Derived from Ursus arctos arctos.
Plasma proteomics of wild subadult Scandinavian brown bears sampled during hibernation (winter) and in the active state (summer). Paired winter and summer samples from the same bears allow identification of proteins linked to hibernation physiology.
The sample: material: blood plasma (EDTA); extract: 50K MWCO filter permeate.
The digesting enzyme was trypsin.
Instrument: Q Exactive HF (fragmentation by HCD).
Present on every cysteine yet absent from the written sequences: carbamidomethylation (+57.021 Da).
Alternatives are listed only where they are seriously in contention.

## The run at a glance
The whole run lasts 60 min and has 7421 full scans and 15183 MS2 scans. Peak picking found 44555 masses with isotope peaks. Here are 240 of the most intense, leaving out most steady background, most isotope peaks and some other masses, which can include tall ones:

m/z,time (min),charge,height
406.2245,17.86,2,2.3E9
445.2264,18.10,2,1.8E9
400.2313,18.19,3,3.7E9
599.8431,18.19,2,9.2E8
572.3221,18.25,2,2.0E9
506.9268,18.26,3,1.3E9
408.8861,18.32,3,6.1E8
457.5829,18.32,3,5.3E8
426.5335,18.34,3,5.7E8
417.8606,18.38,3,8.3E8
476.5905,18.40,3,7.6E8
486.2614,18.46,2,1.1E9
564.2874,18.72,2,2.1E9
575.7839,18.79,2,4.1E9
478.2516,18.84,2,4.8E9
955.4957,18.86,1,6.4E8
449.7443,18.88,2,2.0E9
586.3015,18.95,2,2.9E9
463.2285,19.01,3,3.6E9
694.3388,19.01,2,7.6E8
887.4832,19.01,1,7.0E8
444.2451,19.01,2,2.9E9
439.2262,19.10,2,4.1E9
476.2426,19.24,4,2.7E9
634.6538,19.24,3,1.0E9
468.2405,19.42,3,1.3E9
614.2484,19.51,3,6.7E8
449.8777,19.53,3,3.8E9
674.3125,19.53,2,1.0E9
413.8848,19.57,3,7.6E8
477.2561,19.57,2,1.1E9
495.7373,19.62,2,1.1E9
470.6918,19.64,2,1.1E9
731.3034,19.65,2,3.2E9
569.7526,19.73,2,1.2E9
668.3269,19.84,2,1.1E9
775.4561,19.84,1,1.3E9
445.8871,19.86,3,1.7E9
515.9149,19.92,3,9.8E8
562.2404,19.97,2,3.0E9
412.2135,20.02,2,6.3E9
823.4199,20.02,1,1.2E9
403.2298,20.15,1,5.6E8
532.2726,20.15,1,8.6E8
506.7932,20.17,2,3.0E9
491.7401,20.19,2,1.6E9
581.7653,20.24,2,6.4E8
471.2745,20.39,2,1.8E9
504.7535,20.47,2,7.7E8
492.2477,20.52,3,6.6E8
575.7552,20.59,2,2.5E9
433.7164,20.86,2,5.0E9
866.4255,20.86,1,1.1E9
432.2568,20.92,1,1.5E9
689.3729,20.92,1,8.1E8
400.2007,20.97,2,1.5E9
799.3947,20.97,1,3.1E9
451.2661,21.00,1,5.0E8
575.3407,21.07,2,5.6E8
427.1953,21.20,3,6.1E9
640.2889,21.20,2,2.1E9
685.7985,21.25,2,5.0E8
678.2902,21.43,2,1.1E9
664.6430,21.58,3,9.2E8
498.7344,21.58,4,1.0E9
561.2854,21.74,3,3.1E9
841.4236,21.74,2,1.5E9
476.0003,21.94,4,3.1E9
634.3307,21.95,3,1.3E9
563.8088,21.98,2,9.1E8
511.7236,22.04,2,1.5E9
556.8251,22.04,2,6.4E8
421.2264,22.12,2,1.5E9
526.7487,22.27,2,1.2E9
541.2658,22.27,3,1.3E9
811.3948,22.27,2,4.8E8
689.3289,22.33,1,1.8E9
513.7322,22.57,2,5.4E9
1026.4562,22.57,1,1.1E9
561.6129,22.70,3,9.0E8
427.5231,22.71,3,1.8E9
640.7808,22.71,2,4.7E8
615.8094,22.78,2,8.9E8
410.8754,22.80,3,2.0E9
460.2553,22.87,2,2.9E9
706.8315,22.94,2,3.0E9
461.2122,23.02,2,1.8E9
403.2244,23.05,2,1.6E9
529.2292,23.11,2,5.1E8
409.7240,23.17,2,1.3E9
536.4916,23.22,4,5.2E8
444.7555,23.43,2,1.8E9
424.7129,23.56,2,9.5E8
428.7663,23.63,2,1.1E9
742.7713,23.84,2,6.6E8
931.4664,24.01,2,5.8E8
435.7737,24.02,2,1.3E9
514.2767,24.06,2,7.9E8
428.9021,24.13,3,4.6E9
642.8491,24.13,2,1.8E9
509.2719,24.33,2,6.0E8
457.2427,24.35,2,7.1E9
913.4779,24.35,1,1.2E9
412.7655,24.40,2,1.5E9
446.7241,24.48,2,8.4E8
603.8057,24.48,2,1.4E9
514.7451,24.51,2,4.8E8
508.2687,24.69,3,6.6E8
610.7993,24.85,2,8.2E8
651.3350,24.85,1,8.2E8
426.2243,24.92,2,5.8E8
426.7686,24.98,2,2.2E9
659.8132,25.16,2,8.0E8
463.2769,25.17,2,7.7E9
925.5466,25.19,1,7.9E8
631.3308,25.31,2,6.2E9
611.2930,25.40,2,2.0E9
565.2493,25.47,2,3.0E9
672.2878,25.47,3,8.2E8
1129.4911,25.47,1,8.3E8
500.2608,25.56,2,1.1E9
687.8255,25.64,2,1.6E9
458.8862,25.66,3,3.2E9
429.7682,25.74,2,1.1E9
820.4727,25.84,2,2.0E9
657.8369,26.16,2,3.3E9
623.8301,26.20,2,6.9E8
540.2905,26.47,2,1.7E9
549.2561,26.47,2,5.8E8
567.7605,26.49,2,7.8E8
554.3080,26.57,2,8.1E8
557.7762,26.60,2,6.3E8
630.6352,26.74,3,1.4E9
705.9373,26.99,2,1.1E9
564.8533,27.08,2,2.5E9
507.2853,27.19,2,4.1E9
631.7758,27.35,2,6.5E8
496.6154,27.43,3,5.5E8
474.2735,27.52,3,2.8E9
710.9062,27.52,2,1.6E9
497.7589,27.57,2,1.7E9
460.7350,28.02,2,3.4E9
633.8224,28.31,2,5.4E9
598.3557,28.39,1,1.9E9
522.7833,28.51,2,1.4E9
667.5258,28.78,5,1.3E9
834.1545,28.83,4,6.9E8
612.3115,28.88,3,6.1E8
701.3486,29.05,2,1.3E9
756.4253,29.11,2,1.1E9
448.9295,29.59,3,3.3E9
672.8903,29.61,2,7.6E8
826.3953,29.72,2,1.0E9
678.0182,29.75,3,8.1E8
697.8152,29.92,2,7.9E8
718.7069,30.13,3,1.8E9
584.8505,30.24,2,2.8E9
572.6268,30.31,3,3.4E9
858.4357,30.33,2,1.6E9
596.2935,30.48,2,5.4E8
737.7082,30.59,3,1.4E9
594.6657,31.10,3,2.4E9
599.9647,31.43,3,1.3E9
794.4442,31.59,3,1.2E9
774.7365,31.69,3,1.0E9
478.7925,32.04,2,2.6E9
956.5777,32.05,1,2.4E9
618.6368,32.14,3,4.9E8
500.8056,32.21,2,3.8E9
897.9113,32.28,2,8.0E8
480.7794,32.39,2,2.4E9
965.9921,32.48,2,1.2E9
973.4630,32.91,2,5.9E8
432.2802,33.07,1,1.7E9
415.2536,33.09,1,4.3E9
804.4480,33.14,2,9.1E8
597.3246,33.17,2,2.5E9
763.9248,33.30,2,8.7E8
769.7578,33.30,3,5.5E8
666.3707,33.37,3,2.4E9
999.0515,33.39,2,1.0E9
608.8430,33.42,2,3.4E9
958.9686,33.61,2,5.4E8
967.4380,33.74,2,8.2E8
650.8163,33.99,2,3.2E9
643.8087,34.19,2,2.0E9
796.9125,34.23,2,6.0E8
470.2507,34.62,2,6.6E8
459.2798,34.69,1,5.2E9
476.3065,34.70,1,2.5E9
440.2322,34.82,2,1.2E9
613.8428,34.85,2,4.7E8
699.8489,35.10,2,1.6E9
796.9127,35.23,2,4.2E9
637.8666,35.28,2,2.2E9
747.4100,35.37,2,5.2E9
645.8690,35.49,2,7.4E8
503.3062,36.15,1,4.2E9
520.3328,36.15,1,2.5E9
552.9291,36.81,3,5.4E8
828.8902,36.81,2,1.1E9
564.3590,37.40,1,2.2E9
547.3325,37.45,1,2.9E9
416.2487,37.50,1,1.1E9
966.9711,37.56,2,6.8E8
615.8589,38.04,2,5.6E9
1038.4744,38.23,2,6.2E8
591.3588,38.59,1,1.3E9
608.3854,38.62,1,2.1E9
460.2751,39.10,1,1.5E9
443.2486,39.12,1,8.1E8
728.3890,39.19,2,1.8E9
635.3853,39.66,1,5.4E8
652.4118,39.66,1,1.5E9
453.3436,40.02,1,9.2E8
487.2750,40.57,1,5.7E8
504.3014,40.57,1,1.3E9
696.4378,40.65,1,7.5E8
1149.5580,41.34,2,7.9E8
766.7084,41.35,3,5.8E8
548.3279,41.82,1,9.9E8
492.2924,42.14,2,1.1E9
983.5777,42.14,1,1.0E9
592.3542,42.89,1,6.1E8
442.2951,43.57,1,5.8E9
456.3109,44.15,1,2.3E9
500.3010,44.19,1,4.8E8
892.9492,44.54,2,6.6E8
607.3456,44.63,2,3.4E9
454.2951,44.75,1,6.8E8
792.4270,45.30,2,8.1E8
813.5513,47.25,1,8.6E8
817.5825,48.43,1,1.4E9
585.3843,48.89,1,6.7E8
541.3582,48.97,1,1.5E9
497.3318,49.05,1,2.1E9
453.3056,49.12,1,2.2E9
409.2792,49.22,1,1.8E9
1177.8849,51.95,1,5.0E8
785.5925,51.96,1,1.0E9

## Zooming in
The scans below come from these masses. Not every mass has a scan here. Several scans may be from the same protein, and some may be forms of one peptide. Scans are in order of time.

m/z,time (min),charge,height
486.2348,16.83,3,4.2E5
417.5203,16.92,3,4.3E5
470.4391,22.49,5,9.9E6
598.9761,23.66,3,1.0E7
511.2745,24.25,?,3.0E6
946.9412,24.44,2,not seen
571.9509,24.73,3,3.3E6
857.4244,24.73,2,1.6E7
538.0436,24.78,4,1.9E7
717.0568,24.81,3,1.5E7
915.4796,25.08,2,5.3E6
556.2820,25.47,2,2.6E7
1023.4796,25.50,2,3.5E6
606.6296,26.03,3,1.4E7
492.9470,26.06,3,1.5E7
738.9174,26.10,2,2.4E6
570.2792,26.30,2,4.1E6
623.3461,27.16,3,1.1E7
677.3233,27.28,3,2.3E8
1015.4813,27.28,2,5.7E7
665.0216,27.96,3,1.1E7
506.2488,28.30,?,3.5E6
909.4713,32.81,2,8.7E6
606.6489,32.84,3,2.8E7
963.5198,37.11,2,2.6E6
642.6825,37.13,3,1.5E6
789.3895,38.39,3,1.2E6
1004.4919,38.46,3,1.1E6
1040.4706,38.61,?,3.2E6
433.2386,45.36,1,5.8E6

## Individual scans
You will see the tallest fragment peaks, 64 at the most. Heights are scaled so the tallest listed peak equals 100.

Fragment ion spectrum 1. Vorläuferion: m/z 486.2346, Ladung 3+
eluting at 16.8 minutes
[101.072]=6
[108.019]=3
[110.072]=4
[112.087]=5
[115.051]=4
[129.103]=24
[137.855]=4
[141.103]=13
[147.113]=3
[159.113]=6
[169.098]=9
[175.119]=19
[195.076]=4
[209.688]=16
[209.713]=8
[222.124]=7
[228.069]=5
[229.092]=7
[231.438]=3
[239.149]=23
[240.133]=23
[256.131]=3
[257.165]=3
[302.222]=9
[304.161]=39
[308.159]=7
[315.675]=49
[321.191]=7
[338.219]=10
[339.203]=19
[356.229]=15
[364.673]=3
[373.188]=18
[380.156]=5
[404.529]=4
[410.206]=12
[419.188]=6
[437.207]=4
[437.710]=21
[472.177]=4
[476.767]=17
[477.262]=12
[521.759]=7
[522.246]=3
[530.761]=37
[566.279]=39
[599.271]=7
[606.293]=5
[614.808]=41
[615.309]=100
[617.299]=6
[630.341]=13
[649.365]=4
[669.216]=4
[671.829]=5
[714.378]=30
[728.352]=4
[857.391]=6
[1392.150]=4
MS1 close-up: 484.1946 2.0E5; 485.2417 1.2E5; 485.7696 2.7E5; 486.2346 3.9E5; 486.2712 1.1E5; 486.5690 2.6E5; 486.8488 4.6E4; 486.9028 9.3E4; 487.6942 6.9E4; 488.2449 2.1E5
Proposed peptide: GGNPASVEN(deam)GNAGRR
ID confidence: near certain
Explained peaks: y6++ 315.675; y12++ 614.808; y11++ 566.279; y10++ 530.761; y8++ 437.710; y1 175.119; y7++ 373.188; y6 630.341; y12+++ 410.206; y10-H2O++ 521.759; internal PASVEN(deam) 599.271; b3 229.092; y8-NH3 857.391; y12-NH3++ 606.293; b5-NH3 380.156; R-NH3 immonium 112.087; y13++ 671.829; b2 115.051; y7-NH3 728.352; y10-NH3++ 522.246; internal PAS 256.131; y7-NH3++ 364.673

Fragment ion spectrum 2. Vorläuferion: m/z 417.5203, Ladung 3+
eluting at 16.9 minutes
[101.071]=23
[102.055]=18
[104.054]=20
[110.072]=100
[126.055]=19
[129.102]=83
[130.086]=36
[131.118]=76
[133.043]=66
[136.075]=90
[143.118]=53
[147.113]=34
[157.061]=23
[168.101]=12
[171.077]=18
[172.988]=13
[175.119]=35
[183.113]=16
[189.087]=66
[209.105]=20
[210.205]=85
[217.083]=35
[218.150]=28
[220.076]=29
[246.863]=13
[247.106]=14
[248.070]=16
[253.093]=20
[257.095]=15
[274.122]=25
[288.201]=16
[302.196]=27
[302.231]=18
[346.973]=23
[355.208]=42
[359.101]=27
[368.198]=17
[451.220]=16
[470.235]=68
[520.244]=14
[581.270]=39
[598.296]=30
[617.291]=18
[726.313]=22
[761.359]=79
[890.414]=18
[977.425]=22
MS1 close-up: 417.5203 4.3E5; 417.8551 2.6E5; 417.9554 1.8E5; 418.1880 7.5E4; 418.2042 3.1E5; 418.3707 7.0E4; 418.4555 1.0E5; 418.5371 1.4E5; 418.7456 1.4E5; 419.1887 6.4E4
Proposed peptide: LCSEYQDHAK
ID confidence: near certain
Explained peaks: H immonium 110.072; Y immonium 136.075; y1-H2O 129.102; y6 761.359; y4 470.235; C(cam) immonium 133.043; y3 355.208; y5-NH3 581.270; y1-NH3 130.086; y1 147.113; y5 598.296; y2 218.150; b2 274.122; Q immonium 101.071; y8 977.425; E immonium 102.055

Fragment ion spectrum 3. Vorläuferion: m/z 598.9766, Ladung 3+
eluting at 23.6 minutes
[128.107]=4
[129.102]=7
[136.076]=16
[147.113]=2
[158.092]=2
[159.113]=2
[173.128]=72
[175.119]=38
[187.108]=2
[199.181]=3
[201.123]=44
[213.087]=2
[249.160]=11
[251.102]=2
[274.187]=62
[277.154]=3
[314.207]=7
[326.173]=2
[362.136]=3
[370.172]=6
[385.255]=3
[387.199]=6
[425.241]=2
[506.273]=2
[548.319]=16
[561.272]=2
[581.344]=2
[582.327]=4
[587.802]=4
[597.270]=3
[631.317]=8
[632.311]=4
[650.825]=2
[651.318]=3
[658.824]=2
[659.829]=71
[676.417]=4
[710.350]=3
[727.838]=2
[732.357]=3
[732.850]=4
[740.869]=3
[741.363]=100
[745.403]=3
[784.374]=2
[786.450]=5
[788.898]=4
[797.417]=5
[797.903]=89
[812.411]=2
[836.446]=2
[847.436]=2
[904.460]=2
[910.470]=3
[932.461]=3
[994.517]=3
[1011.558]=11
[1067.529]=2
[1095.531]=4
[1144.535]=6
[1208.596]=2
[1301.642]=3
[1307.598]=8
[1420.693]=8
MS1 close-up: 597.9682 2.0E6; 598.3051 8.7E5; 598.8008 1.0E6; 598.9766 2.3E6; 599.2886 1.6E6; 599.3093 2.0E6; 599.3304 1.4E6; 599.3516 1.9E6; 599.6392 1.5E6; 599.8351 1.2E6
Proposed peptide: TVIYGYSNRPSGIPDR
ID confidence: likely
Explained peaks: y13++ 741.363; y14++ 797.903; a2 173.128; y12++ 659.829; b2 201.123; y1 175.119; Y immonium 136.076; internal IY-CO 249.160; y11++ 631.317; b3 314.207; y3-NH3 370.172; y3 387.199; y13-NH3++ 732.850; y14-H2O++ 788.898; internal IY 277.154; y13-H2O++ 732.357; y12-NH3++ 651.318; y1-NH3 158.092; y9++ 506.273; internal IPD 326.173; y12-H2O++ 650.825; internal PD 213.087; internal YS 251.102; y15++ 847.436

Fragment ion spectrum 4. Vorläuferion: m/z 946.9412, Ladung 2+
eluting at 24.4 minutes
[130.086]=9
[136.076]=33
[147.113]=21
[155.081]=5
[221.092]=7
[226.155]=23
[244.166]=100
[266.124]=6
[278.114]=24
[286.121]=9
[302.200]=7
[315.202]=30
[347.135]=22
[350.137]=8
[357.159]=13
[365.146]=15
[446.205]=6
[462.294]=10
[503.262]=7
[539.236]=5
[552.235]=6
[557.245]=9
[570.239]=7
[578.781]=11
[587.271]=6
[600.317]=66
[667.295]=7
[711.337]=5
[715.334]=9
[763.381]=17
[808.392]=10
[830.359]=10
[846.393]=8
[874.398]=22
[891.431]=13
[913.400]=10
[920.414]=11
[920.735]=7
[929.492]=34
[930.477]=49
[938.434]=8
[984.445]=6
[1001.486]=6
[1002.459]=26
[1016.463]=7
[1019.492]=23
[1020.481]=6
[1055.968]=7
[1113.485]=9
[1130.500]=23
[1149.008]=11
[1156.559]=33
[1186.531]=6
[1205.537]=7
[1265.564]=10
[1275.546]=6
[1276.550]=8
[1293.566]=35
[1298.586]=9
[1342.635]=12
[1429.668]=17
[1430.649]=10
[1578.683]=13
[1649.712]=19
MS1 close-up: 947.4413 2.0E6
Proposed peptide: YNSVSWHQQYPGMAPK
ID confidence: likely
Explained peaks: y2 244.166; y6 600.317; b10 1293.566; y10 1156.559; Y immonium 136.076; y3 315.202; b2 278.114; y9 1019.492; y2-H2O 226.155; b9 1130.500; b3-H2O 347.135; y1 147.113; b14 1649.712; y12 1429.668; y7 763.381; b3 365.146; y8 891.431; b13 1578.683; internal PGMA 357.159; y11 1342.635; y10++ 578.781; y14++ 808.392; a10 1265.564; internal PGM 286.121; y12++ 715.334; b9-NH3 1113.485; y1-NH3 130.086; b9-NH3++ 557.245; precursor-NH3++ 938.434; b10-NH3 1276.550; y5 503.262; b10-H2O 1275.546; internal HQ 266.124; b4-H2O 446.205; internal PG 155.081; internal SWHQ 539.236

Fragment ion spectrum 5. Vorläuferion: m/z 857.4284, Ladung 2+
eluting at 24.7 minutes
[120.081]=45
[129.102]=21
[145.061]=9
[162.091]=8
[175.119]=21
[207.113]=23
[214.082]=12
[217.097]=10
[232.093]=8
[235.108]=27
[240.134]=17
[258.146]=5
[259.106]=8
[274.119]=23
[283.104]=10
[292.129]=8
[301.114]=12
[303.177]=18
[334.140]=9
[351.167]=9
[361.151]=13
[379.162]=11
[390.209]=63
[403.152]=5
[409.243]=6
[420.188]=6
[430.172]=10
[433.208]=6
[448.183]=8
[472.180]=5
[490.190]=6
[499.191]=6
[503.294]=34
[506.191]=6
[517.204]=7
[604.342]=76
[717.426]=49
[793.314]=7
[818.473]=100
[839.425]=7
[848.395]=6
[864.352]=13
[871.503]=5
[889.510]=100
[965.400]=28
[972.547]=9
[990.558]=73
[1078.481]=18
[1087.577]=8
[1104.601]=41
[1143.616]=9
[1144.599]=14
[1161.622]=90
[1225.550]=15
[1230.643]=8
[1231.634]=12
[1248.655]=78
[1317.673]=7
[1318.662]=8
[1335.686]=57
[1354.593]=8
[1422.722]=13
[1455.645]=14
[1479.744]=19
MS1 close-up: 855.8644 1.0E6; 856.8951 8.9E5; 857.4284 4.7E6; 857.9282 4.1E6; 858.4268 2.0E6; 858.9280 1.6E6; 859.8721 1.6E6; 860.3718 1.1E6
Proposed peptide: FSGSSSGNTATLTISGAR
ID confidence: near certain
Explained peaks: y8 818.473; y9 889.510; y12 1161.622; y13 1248.655; y6 604.342; y10 990.558; y4 390.209; y14 1335.686; y7 717.426; F immonium 120.081; y11 1104.601; y5 503.294; b2 235.108; b3-H2O 274.119; a2 207.113; y1 175.119; y16 1479.744; y3 303.177; internal ISG-H2O 240.134; y12-NH3 1144.599; b4-H2O 361.151; y15 1422.722; internal SGS-H2O 214.082; y13-NH3 1231.634; b4 379.162; b2-H2O 217.097; internal SG 145.061; y10-H2O 972.547; y12-H2O 1143.616; a4 351.167; internal SGN 259.106; internal SGS 232.093; b5-H2O 448.183; b3 292.129; y13-H2O 1230.643; y14-NH3 1318.662; y11-NH3 1087.577; y14-H2O 1317.673; internal ISG 258.146; y9-H2O 871.503

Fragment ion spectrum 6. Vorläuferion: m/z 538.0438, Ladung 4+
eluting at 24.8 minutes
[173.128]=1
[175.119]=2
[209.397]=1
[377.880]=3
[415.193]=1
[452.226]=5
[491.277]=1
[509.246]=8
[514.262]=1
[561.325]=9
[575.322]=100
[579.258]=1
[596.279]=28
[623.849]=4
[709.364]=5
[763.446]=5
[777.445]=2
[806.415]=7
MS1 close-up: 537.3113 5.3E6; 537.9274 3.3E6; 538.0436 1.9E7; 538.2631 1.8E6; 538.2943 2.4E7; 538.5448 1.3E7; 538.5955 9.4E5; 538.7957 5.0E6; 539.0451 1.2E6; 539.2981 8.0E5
Proposed peptide: REEVPTLRPAPPPISGGGYR
ID confidence: near certain
Explained peaks: b10++ 575.322; y6 596.279; y5 509.246; y8 806.415; y7 709.364; y4 452.226; b11++ 623.849; y1 175.119; b14++ 777.445; y6-NH3 579.258; b8++ 491.277; b3 415.193; b4 514.262

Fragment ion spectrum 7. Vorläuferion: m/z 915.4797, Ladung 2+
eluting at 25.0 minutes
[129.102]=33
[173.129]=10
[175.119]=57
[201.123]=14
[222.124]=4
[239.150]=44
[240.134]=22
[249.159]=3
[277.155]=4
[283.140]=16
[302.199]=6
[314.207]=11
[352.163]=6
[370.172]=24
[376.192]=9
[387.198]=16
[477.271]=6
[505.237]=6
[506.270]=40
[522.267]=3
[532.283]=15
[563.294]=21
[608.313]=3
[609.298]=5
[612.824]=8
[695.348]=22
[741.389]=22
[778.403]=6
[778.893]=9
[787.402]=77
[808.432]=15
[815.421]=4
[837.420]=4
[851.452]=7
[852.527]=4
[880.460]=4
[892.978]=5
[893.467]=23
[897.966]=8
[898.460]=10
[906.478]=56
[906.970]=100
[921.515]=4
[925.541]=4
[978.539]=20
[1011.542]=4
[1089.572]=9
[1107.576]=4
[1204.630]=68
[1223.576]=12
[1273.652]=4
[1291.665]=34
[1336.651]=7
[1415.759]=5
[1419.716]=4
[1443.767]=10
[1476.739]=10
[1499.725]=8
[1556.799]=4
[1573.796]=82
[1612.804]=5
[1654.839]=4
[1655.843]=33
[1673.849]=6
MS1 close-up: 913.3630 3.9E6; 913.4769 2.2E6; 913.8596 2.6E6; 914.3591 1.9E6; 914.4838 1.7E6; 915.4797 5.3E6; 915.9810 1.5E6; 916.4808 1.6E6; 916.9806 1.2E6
Proposed peptide: QKPGQSPEGLIYGVSNR
ID confidence: likely
Explained peaks: precursor-NH3++ 906.970; y15 1573.796; y15++ 787.402; y11 1204.630; y1 175.119; precursor-H2O++ 906.478; b2-H2O 239.150; y12 1291.665; b16 1655.843; internal PGQS 370.172; b2-NH3 240.134; y6 695.348; y9 978.539; internal PGQ 283.140; y7 808.432; y5 532.283; y14 1476.739; y3 376.192; y10-H2O 1089.572; y15-NH3++ 778.893; y16++ 851.452; y15-H2O++ 778.403; b6-NH3 609.298; y13 1419.716; y10 1107.576; y8 921.515; y12-H2O 1273.652; internal IY 277.155; internal IY-CO 249.159; b5-NH3 522.267; b6-H2O 608.313

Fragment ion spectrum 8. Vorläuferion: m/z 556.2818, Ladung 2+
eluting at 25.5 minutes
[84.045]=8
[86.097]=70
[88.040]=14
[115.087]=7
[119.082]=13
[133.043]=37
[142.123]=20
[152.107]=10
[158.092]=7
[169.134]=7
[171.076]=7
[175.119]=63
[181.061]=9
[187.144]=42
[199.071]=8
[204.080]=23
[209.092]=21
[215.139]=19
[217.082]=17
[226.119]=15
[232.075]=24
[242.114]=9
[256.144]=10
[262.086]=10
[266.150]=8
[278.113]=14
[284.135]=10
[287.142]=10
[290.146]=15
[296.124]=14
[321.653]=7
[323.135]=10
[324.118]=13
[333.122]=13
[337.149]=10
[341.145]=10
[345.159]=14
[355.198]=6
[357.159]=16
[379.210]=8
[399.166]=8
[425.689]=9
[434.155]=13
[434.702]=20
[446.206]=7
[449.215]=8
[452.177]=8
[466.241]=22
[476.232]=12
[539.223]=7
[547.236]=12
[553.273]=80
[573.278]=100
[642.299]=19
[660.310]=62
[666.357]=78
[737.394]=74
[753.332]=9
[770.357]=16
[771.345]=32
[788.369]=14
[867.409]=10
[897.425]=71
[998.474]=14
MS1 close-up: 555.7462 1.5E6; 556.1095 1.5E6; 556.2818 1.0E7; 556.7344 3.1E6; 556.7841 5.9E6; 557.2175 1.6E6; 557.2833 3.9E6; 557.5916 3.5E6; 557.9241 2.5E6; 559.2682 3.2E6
Proposed peptide: LTCALSSGFR
ID confidence: near certain
Explained peaks: y5 553.273; y6 666.357; y7 737.394; y8 897.425; L/I immonium 86.097; y1 175.119; a2 187.144; C(cam) immonium 133.043; internal CA 232.075; internal CA-CO 204.080; y4 466.241; b2 215.139; b3-H2O 357.159; y9 998.474; internal CAL 345.159; internal TCA 333.122; internal TC 262.086; y8++ 449.215; y3 379.210; y1-NH3 158.092; b4 446.206

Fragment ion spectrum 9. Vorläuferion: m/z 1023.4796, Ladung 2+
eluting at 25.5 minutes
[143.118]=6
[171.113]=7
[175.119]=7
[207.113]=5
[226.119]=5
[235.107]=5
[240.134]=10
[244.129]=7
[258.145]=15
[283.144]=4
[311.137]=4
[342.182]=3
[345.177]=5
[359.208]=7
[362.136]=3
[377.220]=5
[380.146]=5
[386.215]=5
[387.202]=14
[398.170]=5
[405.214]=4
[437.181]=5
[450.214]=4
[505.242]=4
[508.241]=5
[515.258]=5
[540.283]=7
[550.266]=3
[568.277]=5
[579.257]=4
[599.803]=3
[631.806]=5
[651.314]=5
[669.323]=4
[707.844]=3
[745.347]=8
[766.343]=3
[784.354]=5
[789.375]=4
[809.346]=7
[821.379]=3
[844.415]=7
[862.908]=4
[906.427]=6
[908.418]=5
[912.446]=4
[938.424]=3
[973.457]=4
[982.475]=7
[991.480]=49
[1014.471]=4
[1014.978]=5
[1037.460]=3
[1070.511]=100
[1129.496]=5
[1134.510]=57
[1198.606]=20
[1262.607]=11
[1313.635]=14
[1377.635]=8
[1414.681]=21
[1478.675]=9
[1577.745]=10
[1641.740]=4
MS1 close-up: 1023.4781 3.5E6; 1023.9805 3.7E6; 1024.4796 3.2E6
Proposed peptide: GLSFYTDKPEVTEEQM(ox)R
ID confidence: near certain
Explained peaks: y9-CH4SO 1070.511; y9 1134.510; b9-H2O 991.480; y12-CH4SO 1414.681; y10-CH4SO 1198.606; b3 258.145; y11-CH4SO 1313.635; b4-H2O 387.202; y10 1262.607; b3-H2O 240.134; y13-CH4SO 1577.745; y12 1478.675; y6-CH4SO 745.347; y11 1377.635; internal DK 244.129; a5 540.283; y6 809.346; b2 171.113; y7-CH4SO 844.415; y1 175.119; y15-CH4SO++ 906.427; a2 143.118; internal SF 235.107; internal YTDK 508.241; precursor-H2O++ 13C 1014.978; y4-CH4SO 515.258; internal SF-CO 207.113; internal TDK 345.177; internal YTD 380.146; b5 568.277; y10++ 631.806; internal SFY 398.170; y7 908.418; y3-CH4SO 386.215; a4 377.220; b6-H2O 651.314; b7 784.354; y13-CH4SO++ 789.375; y13 1641.740; y4 579.257; b4 405.214; y8-CH4SO 973.457; b8 912.446; internal FY 311.137; b15++ 862.908; internal FY-CO 283.144; y3 450.214; b6 669.323; precursor-H2O++ 1014.471; b7-H2O 766.343; y13++ 821.379; y15++ 938.424; y10-CH4SO++ 599.803; internal YTD-H2O 362.136; y8 1037.460; b5-H2O 550.266

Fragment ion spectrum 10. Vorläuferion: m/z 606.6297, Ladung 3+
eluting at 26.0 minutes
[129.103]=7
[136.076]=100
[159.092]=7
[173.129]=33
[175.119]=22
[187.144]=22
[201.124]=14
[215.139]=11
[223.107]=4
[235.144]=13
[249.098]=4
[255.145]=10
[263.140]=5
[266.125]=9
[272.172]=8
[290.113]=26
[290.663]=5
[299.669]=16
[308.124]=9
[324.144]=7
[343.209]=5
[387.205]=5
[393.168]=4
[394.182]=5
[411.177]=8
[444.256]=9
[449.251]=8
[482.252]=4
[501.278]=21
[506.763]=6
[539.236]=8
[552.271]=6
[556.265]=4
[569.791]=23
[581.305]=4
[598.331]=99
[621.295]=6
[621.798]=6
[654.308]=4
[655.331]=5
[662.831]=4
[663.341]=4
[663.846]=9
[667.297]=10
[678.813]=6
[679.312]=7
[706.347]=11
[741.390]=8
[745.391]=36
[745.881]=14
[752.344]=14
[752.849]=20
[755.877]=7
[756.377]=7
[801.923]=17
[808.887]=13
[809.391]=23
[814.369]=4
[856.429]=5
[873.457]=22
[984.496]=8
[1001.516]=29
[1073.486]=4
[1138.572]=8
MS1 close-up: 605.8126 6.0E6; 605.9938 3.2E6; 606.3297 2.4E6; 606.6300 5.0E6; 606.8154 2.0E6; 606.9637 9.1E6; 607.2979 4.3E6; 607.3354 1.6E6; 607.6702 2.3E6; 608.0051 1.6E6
Proposed peptide: GSYVSWHQQFPGTAPR
ID confidence: likely
Explained peaks: Y immonium 136.076; y6 598.331; y9 1001.516; b3-H2O 290.113; y10++ 569.791; y1 175.119; y8 873.457; y5 501.278; y6++ 299.669; internal YV-CO 235.144; y12++ 706.347; y2-NH3 255.145; b3 308.124; internal HQ 266.125; y4 444.256; internal SWH 411.177; y9-NH3 984.496; internal SWHQ 539.236; y10 1138.572; y2 272.172; internal WH 324.144; W immonium 159.092; y13++ 13C 756.377; y13++ 755.877; b12-H2O++ 13C 679.312; b12-H2O++ 678.813; y3 343.209; internal YV 263.140; y6-H2O++ 290.663; internal HQQ 394.182; y8-NH3 856.429; y11++ 662.831; internal SWH-H2O 393.168; b9 1073.486; y6-NH3 581.305

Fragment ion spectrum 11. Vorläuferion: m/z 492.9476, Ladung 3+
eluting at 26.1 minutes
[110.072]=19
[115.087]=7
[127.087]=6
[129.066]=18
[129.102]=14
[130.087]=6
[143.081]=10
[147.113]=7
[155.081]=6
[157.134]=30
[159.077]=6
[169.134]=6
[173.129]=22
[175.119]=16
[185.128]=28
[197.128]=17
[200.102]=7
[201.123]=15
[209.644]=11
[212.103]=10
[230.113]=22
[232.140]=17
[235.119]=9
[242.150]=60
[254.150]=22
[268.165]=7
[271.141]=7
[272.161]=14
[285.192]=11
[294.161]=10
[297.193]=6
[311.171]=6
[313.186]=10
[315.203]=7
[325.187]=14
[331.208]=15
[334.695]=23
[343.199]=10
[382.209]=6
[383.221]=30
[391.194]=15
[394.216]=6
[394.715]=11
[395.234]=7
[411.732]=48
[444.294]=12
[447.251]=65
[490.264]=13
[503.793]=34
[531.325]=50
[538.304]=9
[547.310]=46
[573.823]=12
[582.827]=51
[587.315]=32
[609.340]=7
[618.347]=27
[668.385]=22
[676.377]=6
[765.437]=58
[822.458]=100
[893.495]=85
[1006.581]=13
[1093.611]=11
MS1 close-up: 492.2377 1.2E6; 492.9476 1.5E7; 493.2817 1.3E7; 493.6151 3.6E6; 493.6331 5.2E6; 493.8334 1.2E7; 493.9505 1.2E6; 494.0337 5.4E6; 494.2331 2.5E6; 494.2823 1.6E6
Proposed peptide: GALAASLAGPHSIVGR
ID confidence: near certain
Explained peaks: y8 822.458; y9 893.495; y9++ 447.251; b3 242.150; y7 765.437; y12++ 582.827; y5 531.325; y8++ 411.732; y11++ 547.310; y10++ 503.793; internal AL-CO 157.134; y7++ 383.221; internal AL 185.128; y13++ 618.347; y6++ 334.695; internal AAS 230.113; y6 668.385; internal ASL-H2O 254.150; internal SL-CO 173.129; H immonium 110.072; b2 129.066; y2 232.140; y1 175.119; internal SL 201.123; y3 331.208; internal ASL 272.161; y10 1006.581; y4 444.294; y11 1093.611; a4 285.192; internal LAAS 343.199; internal AA 143.081; b4 313.186; internal AAS-H2O 212.103; internal PH 235.119; y11-H2O++ 538.304; internal AA-CO 115.087; y13-H2O++ 609.340; internal GP 155.081; internal AS 159.077; internal GP-CO 127.087

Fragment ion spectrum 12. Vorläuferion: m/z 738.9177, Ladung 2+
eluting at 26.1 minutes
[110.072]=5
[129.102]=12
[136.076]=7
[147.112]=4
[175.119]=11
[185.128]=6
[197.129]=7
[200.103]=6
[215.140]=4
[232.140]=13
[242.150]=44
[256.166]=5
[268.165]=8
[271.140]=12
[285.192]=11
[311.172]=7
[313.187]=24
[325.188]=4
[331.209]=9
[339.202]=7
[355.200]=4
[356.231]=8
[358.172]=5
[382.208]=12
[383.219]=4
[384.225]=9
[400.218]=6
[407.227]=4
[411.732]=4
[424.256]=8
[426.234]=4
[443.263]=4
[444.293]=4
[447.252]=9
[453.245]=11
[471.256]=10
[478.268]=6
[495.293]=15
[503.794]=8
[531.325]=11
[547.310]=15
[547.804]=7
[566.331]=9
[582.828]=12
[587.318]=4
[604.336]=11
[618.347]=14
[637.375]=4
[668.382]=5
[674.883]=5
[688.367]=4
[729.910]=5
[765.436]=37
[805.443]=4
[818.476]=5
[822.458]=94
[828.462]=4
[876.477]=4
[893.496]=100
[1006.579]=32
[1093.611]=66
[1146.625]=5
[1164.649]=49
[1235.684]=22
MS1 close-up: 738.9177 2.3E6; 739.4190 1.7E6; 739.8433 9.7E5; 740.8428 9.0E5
The same neutral mass as scan 11, in a different charge state and at about the same time. Shared peaks include scan 11's y9, y9++, y10, y10++, y11, y11++, y12++ and y13++.
Proposed peptide: GALAASLAGPHSIVGR
ID confidence: near certain
Explained peaks: y9 893.496; y8 822.458; y11 1093.611; y12 1164.649; b3 242.150; y7 765.436; y10 1006.579; b4 313.187; y13 1235.684; y11++ 547.310; y13++ 618.347; y2 232.140; y12++ 582.828; b6-H2O 453.245; y1 175.119; y5 531.325; a4 285.192; b6 471.256; b5 384.225; b7-H2O 566.331; y3 331.209; y9++ 447.252; a5 356.231; y10++ 503.794; internal LAGP 339.202; internal AL 185.128; y6 668.382; precursor-H2O++ 729.910; b13 1146.625; H immonium 110.072; y14++ 674.883; internal ALA 256.166; y4 444.293; y8++ 411.732; y9-NH3 876.477; a6 443.263

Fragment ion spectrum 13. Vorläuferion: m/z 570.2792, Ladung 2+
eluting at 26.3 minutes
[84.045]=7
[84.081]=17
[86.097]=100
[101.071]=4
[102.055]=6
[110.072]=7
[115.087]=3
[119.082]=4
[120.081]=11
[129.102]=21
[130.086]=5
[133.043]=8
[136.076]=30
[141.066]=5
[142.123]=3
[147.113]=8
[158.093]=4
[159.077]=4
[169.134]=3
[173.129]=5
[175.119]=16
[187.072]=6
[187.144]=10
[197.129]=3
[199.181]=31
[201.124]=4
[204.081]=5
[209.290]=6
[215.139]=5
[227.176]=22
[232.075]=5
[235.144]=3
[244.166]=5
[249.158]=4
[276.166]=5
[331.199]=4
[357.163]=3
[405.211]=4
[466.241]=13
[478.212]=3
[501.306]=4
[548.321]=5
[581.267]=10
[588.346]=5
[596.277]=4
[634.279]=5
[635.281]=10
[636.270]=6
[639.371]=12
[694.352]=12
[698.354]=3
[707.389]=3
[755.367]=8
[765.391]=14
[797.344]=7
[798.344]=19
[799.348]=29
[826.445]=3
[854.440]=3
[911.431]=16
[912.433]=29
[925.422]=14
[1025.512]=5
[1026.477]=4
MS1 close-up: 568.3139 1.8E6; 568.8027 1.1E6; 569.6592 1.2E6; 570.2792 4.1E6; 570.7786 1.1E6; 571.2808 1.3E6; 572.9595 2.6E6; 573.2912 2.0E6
Against scan 8, this peptide measures about 27.99 Da heavier. Recurring here: scan 8's b2, y1 and y4. Shifted by that mass: scan 8's y5 to 581.267, y6 to 694.352, y7 to 765.391, y8 to 925.422, y9 to 1026.477.
Proposed peptide: LTCALS(fo)SGFR
ID confidence: very likely
Explained peaks: L/I immonium 86.097; y1 175.119; y7 765.391; y8 925.422; y4 466.241; y6 694.352; F immonium 120.081; y5 581.267; a2 187.144; C(cam) immonium 133.043; b2 215.139; y9 1026.477; y1-NH3 158.093; b2-H2O 197.129; b3-H2O 357.163

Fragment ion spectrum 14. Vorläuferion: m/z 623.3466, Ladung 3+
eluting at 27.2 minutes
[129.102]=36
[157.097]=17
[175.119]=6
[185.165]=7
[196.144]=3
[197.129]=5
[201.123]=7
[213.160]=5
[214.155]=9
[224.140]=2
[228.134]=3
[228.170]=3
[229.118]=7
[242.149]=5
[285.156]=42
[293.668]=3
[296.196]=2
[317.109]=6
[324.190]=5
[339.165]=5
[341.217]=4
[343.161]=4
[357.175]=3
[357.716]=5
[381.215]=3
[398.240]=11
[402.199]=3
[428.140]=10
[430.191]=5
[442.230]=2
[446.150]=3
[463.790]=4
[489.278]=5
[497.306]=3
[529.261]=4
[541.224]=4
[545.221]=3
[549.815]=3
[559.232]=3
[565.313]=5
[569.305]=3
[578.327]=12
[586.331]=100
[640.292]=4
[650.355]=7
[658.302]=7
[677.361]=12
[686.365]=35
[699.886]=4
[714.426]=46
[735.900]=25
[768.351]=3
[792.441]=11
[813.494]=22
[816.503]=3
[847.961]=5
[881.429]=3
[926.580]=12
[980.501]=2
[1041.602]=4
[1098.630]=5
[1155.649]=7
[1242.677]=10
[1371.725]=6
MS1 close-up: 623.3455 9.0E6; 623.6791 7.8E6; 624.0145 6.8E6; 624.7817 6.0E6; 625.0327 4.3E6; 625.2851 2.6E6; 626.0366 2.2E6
Proposed peptide: EVQLVGSGGDLVKPGGSLR
ID confidence: likely
Explained peaks: y6 586.331; y7 714.426; y6-NH3++ 285.156; internal VG-CO 129.102; y8 813.494; internal VG 157.097; y12++ 578.327; y9 926.580; y8-H2O++ 398.240; y13 1242.677; internal QL-CO 214.155; a2 201.123; internal LV-CO 185.165; y12 1155.649; y14++ 650.355; b2 229.118; internal SGGD 317.109; y1 175.119; internal QL 242.149; y7++ 357.716; y5 489.278; b3-H2O 339.165; internal LV 213.160; y11 1098.630; internal VQL 341.217; y10 1041.602; internal GGDL 343.161; y15++ 699.886; y9++ 463.790; y6-NH3 569.305; internal VK 228.170; internal VQ 228.134; y6++ 293.668; y11++ 549.815; b3 357.175

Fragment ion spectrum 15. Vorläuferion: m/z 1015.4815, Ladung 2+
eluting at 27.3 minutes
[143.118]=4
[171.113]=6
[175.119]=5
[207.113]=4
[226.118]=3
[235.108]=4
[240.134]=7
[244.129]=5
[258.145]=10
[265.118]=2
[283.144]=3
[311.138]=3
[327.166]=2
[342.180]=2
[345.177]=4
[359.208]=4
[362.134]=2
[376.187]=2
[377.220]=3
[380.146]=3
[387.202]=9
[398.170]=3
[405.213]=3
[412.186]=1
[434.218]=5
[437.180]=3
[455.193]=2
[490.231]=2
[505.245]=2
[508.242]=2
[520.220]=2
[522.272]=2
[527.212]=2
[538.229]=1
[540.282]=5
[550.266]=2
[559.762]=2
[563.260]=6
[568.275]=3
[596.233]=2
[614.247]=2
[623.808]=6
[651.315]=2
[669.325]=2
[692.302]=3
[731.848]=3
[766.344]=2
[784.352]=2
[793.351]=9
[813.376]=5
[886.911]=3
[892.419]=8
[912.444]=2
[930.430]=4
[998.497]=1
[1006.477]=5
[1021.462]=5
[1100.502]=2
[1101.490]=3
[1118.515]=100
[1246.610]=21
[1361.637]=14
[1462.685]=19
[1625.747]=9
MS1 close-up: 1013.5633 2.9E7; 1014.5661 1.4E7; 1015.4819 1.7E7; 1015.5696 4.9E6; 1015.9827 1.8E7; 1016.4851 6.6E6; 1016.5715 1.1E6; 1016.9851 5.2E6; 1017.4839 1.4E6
Compared with scan 9, the neutral mass is about 16.00 Da lighter. Shared peaks include that scan's b2, b3, b4, b5, b6, b7, b8 and y1. Moved by the same mass: scan 9's y3 to 434.218, y4 to 563.260, y6 to 793.351, y7 to 892.419, y8 to 1021.462.
Proposed peptide: GLSFYTDKPEVTEEQMR
ID confidence: near certain
Explained peaks: y9 1118.515; y10 1246.610; y12 1462.685; y11 1361.637; b3 258.145; y13 1625.747; y6 793.351; b4-H2O 387.202; y7 892.419; b3-H2O 240.134; b2 171.113; y10++ 623.808; y4 563.260; y13++ 813.376; y3 434.218; y1 175.119; precursor-H2O++ 1006.477; internal DK 244.129; y8 1021.462; a5 540.282; y15++ 930.430; a2 143.118; internal SF 235.108; internal TDK 345.177; internal SF-CO 207.113; internal YTD 380.146; y14++ 886.911; y9-NH3 1101.490; internal FY 311.138; a4 377.220; y5 692.302; y12++ 731.848; b4 405.213; internal FY-CO 283.144; internal SFY 398.170; b5 568.275; internal YTDK 508.242; internal YT 265.118; b6-H2O 651.315; internal TDK-H2O 327.166; internal YTD-H2O 362.134; b5-H2O 550.266; b7 784.352; internal FYTD 527.212; b6 669.325; b7-H2O 766.344; b8 912.444; y9++ 559.762; y9-H2O 1100.502; internal FYT 412.186

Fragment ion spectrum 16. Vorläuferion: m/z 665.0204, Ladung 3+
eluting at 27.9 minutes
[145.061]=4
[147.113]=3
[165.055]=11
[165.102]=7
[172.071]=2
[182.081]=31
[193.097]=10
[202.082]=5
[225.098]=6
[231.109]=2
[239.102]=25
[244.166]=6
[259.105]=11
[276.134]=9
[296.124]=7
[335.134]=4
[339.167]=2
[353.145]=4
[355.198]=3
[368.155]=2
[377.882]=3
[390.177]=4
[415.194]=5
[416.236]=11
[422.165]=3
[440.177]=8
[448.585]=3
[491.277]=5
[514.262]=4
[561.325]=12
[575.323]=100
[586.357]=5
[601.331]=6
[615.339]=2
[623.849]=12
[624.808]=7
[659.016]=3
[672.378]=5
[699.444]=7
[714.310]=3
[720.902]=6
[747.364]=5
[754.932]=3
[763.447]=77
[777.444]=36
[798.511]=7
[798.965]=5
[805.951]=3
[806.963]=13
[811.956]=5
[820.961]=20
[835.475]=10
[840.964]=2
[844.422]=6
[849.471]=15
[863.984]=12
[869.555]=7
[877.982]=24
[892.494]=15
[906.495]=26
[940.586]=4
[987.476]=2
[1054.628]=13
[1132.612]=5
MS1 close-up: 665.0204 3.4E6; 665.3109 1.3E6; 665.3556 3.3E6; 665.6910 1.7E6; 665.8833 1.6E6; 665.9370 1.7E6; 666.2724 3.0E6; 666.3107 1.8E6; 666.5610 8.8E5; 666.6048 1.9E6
Relative to scan 6, this peptide measures about 156.11 Da lighter. Shared peaks include scan 6's b3, b4, b8++, b10++, b11++ and b14++. Moved by the same mass: scan 6's y4 to 296.124 (y3 here), y5 to 353.145 (y4 here), y6 to 440.177 (y5 here).
Proposed peptide: REEVPTLRPAPPPISGGGY
ID confidence: near certain
Explained peaks: b10++ 575.323; b14++ 777.444; y1 182.081; b18++ 906.495; y2 239.102; b17++ 877.982; b15++ 820.961; b16++ 849.471; b11++ 623.849; internal SGGG 259.105; y5 440.177; y3 296.124; y9 844.422; b13++ 720.902; b8++ 491.277; b12++ 672.378; b15-H2O++ 811.956; y8 747.364; b10-NH3 1132.612; b3 415.194; internal SGG 202.082; y4 353.145; internal SG 145.061; y4-H2O 335.134; b4 514.262; internal PISG 355.198; y5-H2O 422.165; precursor-H2O+++ 659.016; b16-NH3++ 840.964; b11-NH3++ 615.339; internal GGG 172.071

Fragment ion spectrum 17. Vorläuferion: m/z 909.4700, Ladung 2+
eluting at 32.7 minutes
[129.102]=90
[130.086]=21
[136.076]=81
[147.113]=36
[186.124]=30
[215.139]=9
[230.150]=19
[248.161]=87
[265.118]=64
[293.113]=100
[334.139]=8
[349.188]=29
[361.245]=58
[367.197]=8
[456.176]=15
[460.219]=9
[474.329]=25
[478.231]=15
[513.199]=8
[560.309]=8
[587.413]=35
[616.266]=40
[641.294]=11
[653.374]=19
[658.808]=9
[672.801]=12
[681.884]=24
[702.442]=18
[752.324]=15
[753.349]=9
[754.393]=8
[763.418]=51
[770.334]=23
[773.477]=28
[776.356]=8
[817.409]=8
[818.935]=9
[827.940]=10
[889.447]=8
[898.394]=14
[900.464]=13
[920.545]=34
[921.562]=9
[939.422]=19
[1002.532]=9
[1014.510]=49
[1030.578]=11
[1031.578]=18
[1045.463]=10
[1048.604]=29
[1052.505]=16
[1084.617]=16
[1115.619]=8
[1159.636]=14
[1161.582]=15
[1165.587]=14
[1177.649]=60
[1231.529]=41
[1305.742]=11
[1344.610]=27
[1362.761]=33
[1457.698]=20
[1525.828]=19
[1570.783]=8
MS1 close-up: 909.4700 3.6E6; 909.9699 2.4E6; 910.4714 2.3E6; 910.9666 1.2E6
Proposed peptide: YEYGKEQFADLLLTK
ID confidence: near certain
Explained peaks: b2 293.113; y1-H2O 129.102; y2 248.161; Y immonium 136.076; a2 265.118; y10 1177.649; y3 361.245; y13++ 763.418; b10 1231.529; b10++ 616.266; y1 147.113; y5 587.413; y8 920.545; y12 1362.761; internal GK 186.124; y9 1048.604; internal YGK 349.188; y7 773.477; b11 1344.610; y4 474.329; y12++ 681.884; b6 770.334; y1-NH3 130.086; b12 1457.698; y13 1525.828; y2-H2O 230.150; y11++ 653.374; y6 702.442; y9-NH3 1031.578; b6-H2O 752.324; internal EYGK 478.231; b3 456.176; b7 898.394; y10-H2O 1159.636; precursor-H2O++ 900.464; y11 1305.742; b5 641.294; y14++ 827.940; b8 1045.463; internal LT 215.139; y14-H2O++ 818.935; internal FAD 334.139; b13 1570.783; b4 513.199

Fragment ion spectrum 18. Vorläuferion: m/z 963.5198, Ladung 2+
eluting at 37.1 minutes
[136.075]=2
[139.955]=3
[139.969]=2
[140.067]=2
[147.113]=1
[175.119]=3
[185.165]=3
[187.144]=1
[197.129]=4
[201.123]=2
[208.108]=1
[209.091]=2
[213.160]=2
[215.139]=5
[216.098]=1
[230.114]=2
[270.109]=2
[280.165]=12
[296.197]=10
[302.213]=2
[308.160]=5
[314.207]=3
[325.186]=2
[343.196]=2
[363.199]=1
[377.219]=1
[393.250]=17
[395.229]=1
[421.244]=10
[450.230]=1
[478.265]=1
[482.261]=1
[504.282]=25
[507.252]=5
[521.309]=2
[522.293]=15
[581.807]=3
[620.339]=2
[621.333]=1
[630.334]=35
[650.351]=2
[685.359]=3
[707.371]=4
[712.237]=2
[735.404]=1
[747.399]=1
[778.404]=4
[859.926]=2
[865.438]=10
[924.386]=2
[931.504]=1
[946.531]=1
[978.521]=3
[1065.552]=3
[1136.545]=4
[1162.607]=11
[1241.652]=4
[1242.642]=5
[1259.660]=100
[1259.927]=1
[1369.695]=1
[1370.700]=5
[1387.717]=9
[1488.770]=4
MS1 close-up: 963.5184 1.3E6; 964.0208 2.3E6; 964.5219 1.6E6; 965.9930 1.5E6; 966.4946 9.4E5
Proposed peptide: QPVLTQPPSLSASLGSSTR
ID confidence: near certain
Explained peaks: y13 1259.660; y13++ 630.334; b5-NH3 522.293; y12 1162.607; y9 865.438; b4-NH3 421.244; internal VLT-H2O 296.197; y14 1387.717; y5 507.252; y13-NH3 1242.642; b3-NH3 308.160; y14-NH3 1370.700; internal LT 215.139; y15 1488.770; y7 707.371; y8 778.404; internal PV 197.129; y13-H2O 1241.652; y1 175.119; internal VLT 314.207; y14-H2O++ 685.359; y10 978.521; internal VL-CO 185.165; y12++ 581.807; y11 1065.552; internal TQ 230.114; internal LTQ 343.196; b5-H2O 521.309; b3 325.186; internal VL 213.160; y6 620.339; internal SL 201.123; b2-NH3 209.091; b6-NH3 650.351; y13-H2O++ 621.333; y3 363.199; y4 450.230; y14-H2O 1369.695; b2-H2O 208.108; internal PPSL 395.229; internal LT-CO 187.144; internal PPSLS 482.261; b7-NH3 747.399

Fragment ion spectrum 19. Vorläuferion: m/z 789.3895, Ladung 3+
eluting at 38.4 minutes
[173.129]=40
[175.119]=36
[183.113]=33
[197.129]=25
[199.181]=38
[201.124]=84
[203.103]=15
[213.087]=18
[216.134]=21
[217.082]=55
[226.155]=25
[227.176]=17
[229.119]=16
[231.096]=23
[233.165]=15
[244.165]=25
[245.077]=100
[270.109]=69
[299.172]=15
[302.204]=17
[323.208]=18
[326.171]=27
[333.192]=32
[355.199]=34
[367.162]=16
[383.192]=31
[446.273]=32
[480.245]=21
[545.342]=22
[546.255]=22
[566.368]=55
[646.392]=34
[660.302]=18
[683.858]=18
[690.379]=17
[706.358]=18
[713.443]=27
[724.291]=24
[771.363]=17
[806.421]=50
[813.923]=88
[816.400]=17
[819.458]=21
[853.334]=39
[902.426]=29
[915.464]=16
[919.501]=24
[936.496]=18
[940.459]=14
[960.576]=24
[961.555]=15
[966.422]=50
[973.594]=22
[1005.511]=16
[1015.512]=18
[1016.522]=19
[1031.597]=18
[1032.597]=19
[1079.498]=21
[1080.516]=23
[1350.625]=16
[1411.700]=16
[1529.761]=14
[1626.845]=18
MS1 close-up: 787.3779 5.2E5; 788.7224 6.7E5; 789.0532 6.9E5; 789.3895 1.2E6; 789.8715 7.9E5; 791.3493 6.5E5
Proposed peptide: ISQLTNMGPTELLIEM(ox)EDWK with an M+2 precursor
ID confidence: very likely
Explained peaks: b2 201.124; y7 966.422; a2 173.129; y6 853.334; b2-H2O 183.113; y2 333.192; y15-H2O++ 902.426; y5 724.291; y8 1079.498; y8-CH4SO 13C 1016.522; y8-CH4SO 1015.512; b7-NH3 771.363

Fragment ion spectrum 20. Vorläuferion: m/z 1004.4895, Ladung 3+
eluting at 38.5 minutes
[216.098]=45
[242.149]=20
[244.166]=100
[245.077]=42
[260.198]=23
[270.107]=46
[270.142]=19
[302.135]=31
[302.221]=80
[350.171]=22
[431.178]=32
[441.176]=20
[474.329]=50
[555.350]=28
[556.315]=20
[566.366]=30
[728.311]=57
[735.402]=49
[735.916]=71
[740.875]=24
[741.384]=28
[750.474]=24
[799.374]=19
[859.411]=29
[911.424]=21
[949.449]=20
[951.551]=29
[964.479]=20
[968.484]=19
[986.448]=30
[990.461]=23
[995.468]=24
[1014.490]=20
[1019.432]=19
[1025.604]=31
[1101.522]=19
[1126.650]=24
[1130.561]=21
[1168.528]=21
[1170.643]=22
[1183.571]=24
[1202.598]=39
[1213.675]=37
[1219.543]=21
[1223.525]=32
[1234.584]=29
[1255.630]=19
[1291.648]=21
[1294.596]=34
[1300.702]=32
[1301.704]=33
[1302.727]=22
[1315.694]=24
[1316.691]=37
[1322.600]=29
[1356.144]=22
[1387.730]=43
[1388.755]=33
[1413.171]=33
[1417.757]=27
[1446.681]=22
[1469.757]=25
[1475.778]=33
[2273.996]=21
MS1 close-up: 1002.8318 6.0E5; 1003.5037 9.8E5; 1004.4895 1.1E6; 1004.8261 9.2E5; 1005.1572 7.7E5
Proposed peptide: SVDELNNNVESVSQSSSSTFQYITLLK, carrying a sodium ion in place of a proton (+21.982 Da) at an undetermined site
ID confidence: very likely
Explained peaks: y4 474.329; y12 1387.730; y10 1213.675; a12 1294.596; y25++ 1413.171; y11 13C 1301.704; y11 1300.702; b4 431.178; b11 1223.525; b3 302.135; y8 1025.604; y22++ 1234.584; b12 1322.600; y9 1126.650; y6 750.474; y2 260.198

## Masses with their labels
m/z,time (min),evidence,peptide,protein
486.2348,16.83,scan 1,GGNPASVEN(deam)GNAGRR,SOD3
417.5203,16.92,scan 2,LCSEYQDHAK,SPINK5
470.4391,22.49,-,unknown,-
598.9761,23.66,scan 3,TVIYGYSNRPSGIPDR (uncertain),-
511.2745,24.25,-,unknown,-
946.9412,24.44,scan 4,YNSVSWHQQYPGMAPK (uncertain),-
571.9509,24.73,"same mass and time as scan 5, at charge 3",FSGSSSGNTATLTISGAR,Ig-like domain-containing protein (A0A452SX96)
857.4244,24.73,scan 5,FSGSSSGNTATLTISGAR,Ig-like domain-containing protein (A0A452SX96)
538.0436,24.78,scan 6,REEVPTLRPAPPPISGGGYR,FGB
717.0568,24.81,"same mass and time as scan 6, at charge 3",REEVPTLRPAPPPISGGGYR,FGB
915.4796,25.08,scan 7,QKPGQSPEGLIYGVSNR (uncertain),-
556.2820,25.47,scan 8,LTCALSSGFR,Ig-like domain-containing protein (A0A452QFP0)
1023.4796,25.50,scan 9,GLSFYTDKPEVTEEQM(ox)R,Alpha-1-acid glycoprotein (A0A384DLK6)
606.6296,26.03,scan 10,GSYVSWHQQFPGTAPR (uncertain),-
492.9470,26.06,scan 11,GALAASLAGPHSIVGR,SOD3
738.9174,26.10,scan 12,GALAASLAGPHSIVGR,SOD3
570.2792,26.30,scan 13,LTCALS(fo)SGFR,Ig-like domain-containing protein (A0A452QFP0)
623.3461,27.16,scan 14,EVQLVGSGGDLVKPGGSLR (uncertain),-
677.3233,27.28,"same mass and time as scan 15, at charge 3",GLSFYTDKPEVTEEQMR,Alpha-1-acid glycoprotein (A0A384DLK6)
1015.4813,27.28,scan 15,GLSFYTDKPEVTEEQMR,Alpha-1-acid glycoprotein (A0A384DLK6)
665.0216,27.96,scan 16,REEVPTLRPAPPPISGGGY,FGB
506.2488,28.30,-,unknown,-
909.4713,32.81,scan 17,YEYGKEQFADLLLTK,Alpha-1-acid glycoprotein (A0A384DLK6)
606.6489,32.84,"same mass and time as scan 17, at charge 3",YEYGKEQFADLLLTK,Alpha-1-acid glycoprotein (A0A384DLK6)
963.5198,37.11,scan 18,QPVLTQPPSLSASLGSSTR,Ig-like domain-containing protein (A0A452QFP0)
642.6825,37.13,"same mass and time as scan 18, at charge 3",QPVLTQPPSLSASLGSSTR,Ig-like domain-containing protein (A0A452QFP0)
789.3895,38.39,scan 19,ISQLTNMGPTELLIEM(ox)EDWK with an M+2 precursor,FGB
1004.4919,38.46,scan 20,SVDELNNNVESVSQSSSSTFQYITLLK + a sodium ion in place of a proton (+21.982 Da) (site open),FGB
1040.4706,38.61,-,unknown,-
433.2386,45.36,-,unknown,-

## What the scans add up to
- Scans 1, 11 and 12: 2 peptides of Superoxide dismutase [Cu-Zn] (SOD3, A0A452R3E5, Ursus americanus). These scans cover residues 168-183 and 197-211 of its 247 residues.
- Scans 6, 16, 19 and 20: 4 peptides of Fibrinogen beta chain (FGB, A0A8M1FDK5, Ursus maritimus). These scans cover residues 134-153, 207-233 and 410-429 of its 572 residues.
- Scans 8, 13 and 18: 2 peptides of Ig-like domain-containing protein (A0A452QFP0, Ursus americanus). These scans cover residues 18-46 of its 162 residues.
- Scans 9, 15 and 17: 2 peptides of Alpha-1-acid glycoprotein (LOC103680130, A0A384DLK6, Ursus maritimus). These scans cover residues 109-123 and 141-157 of its 205 residues.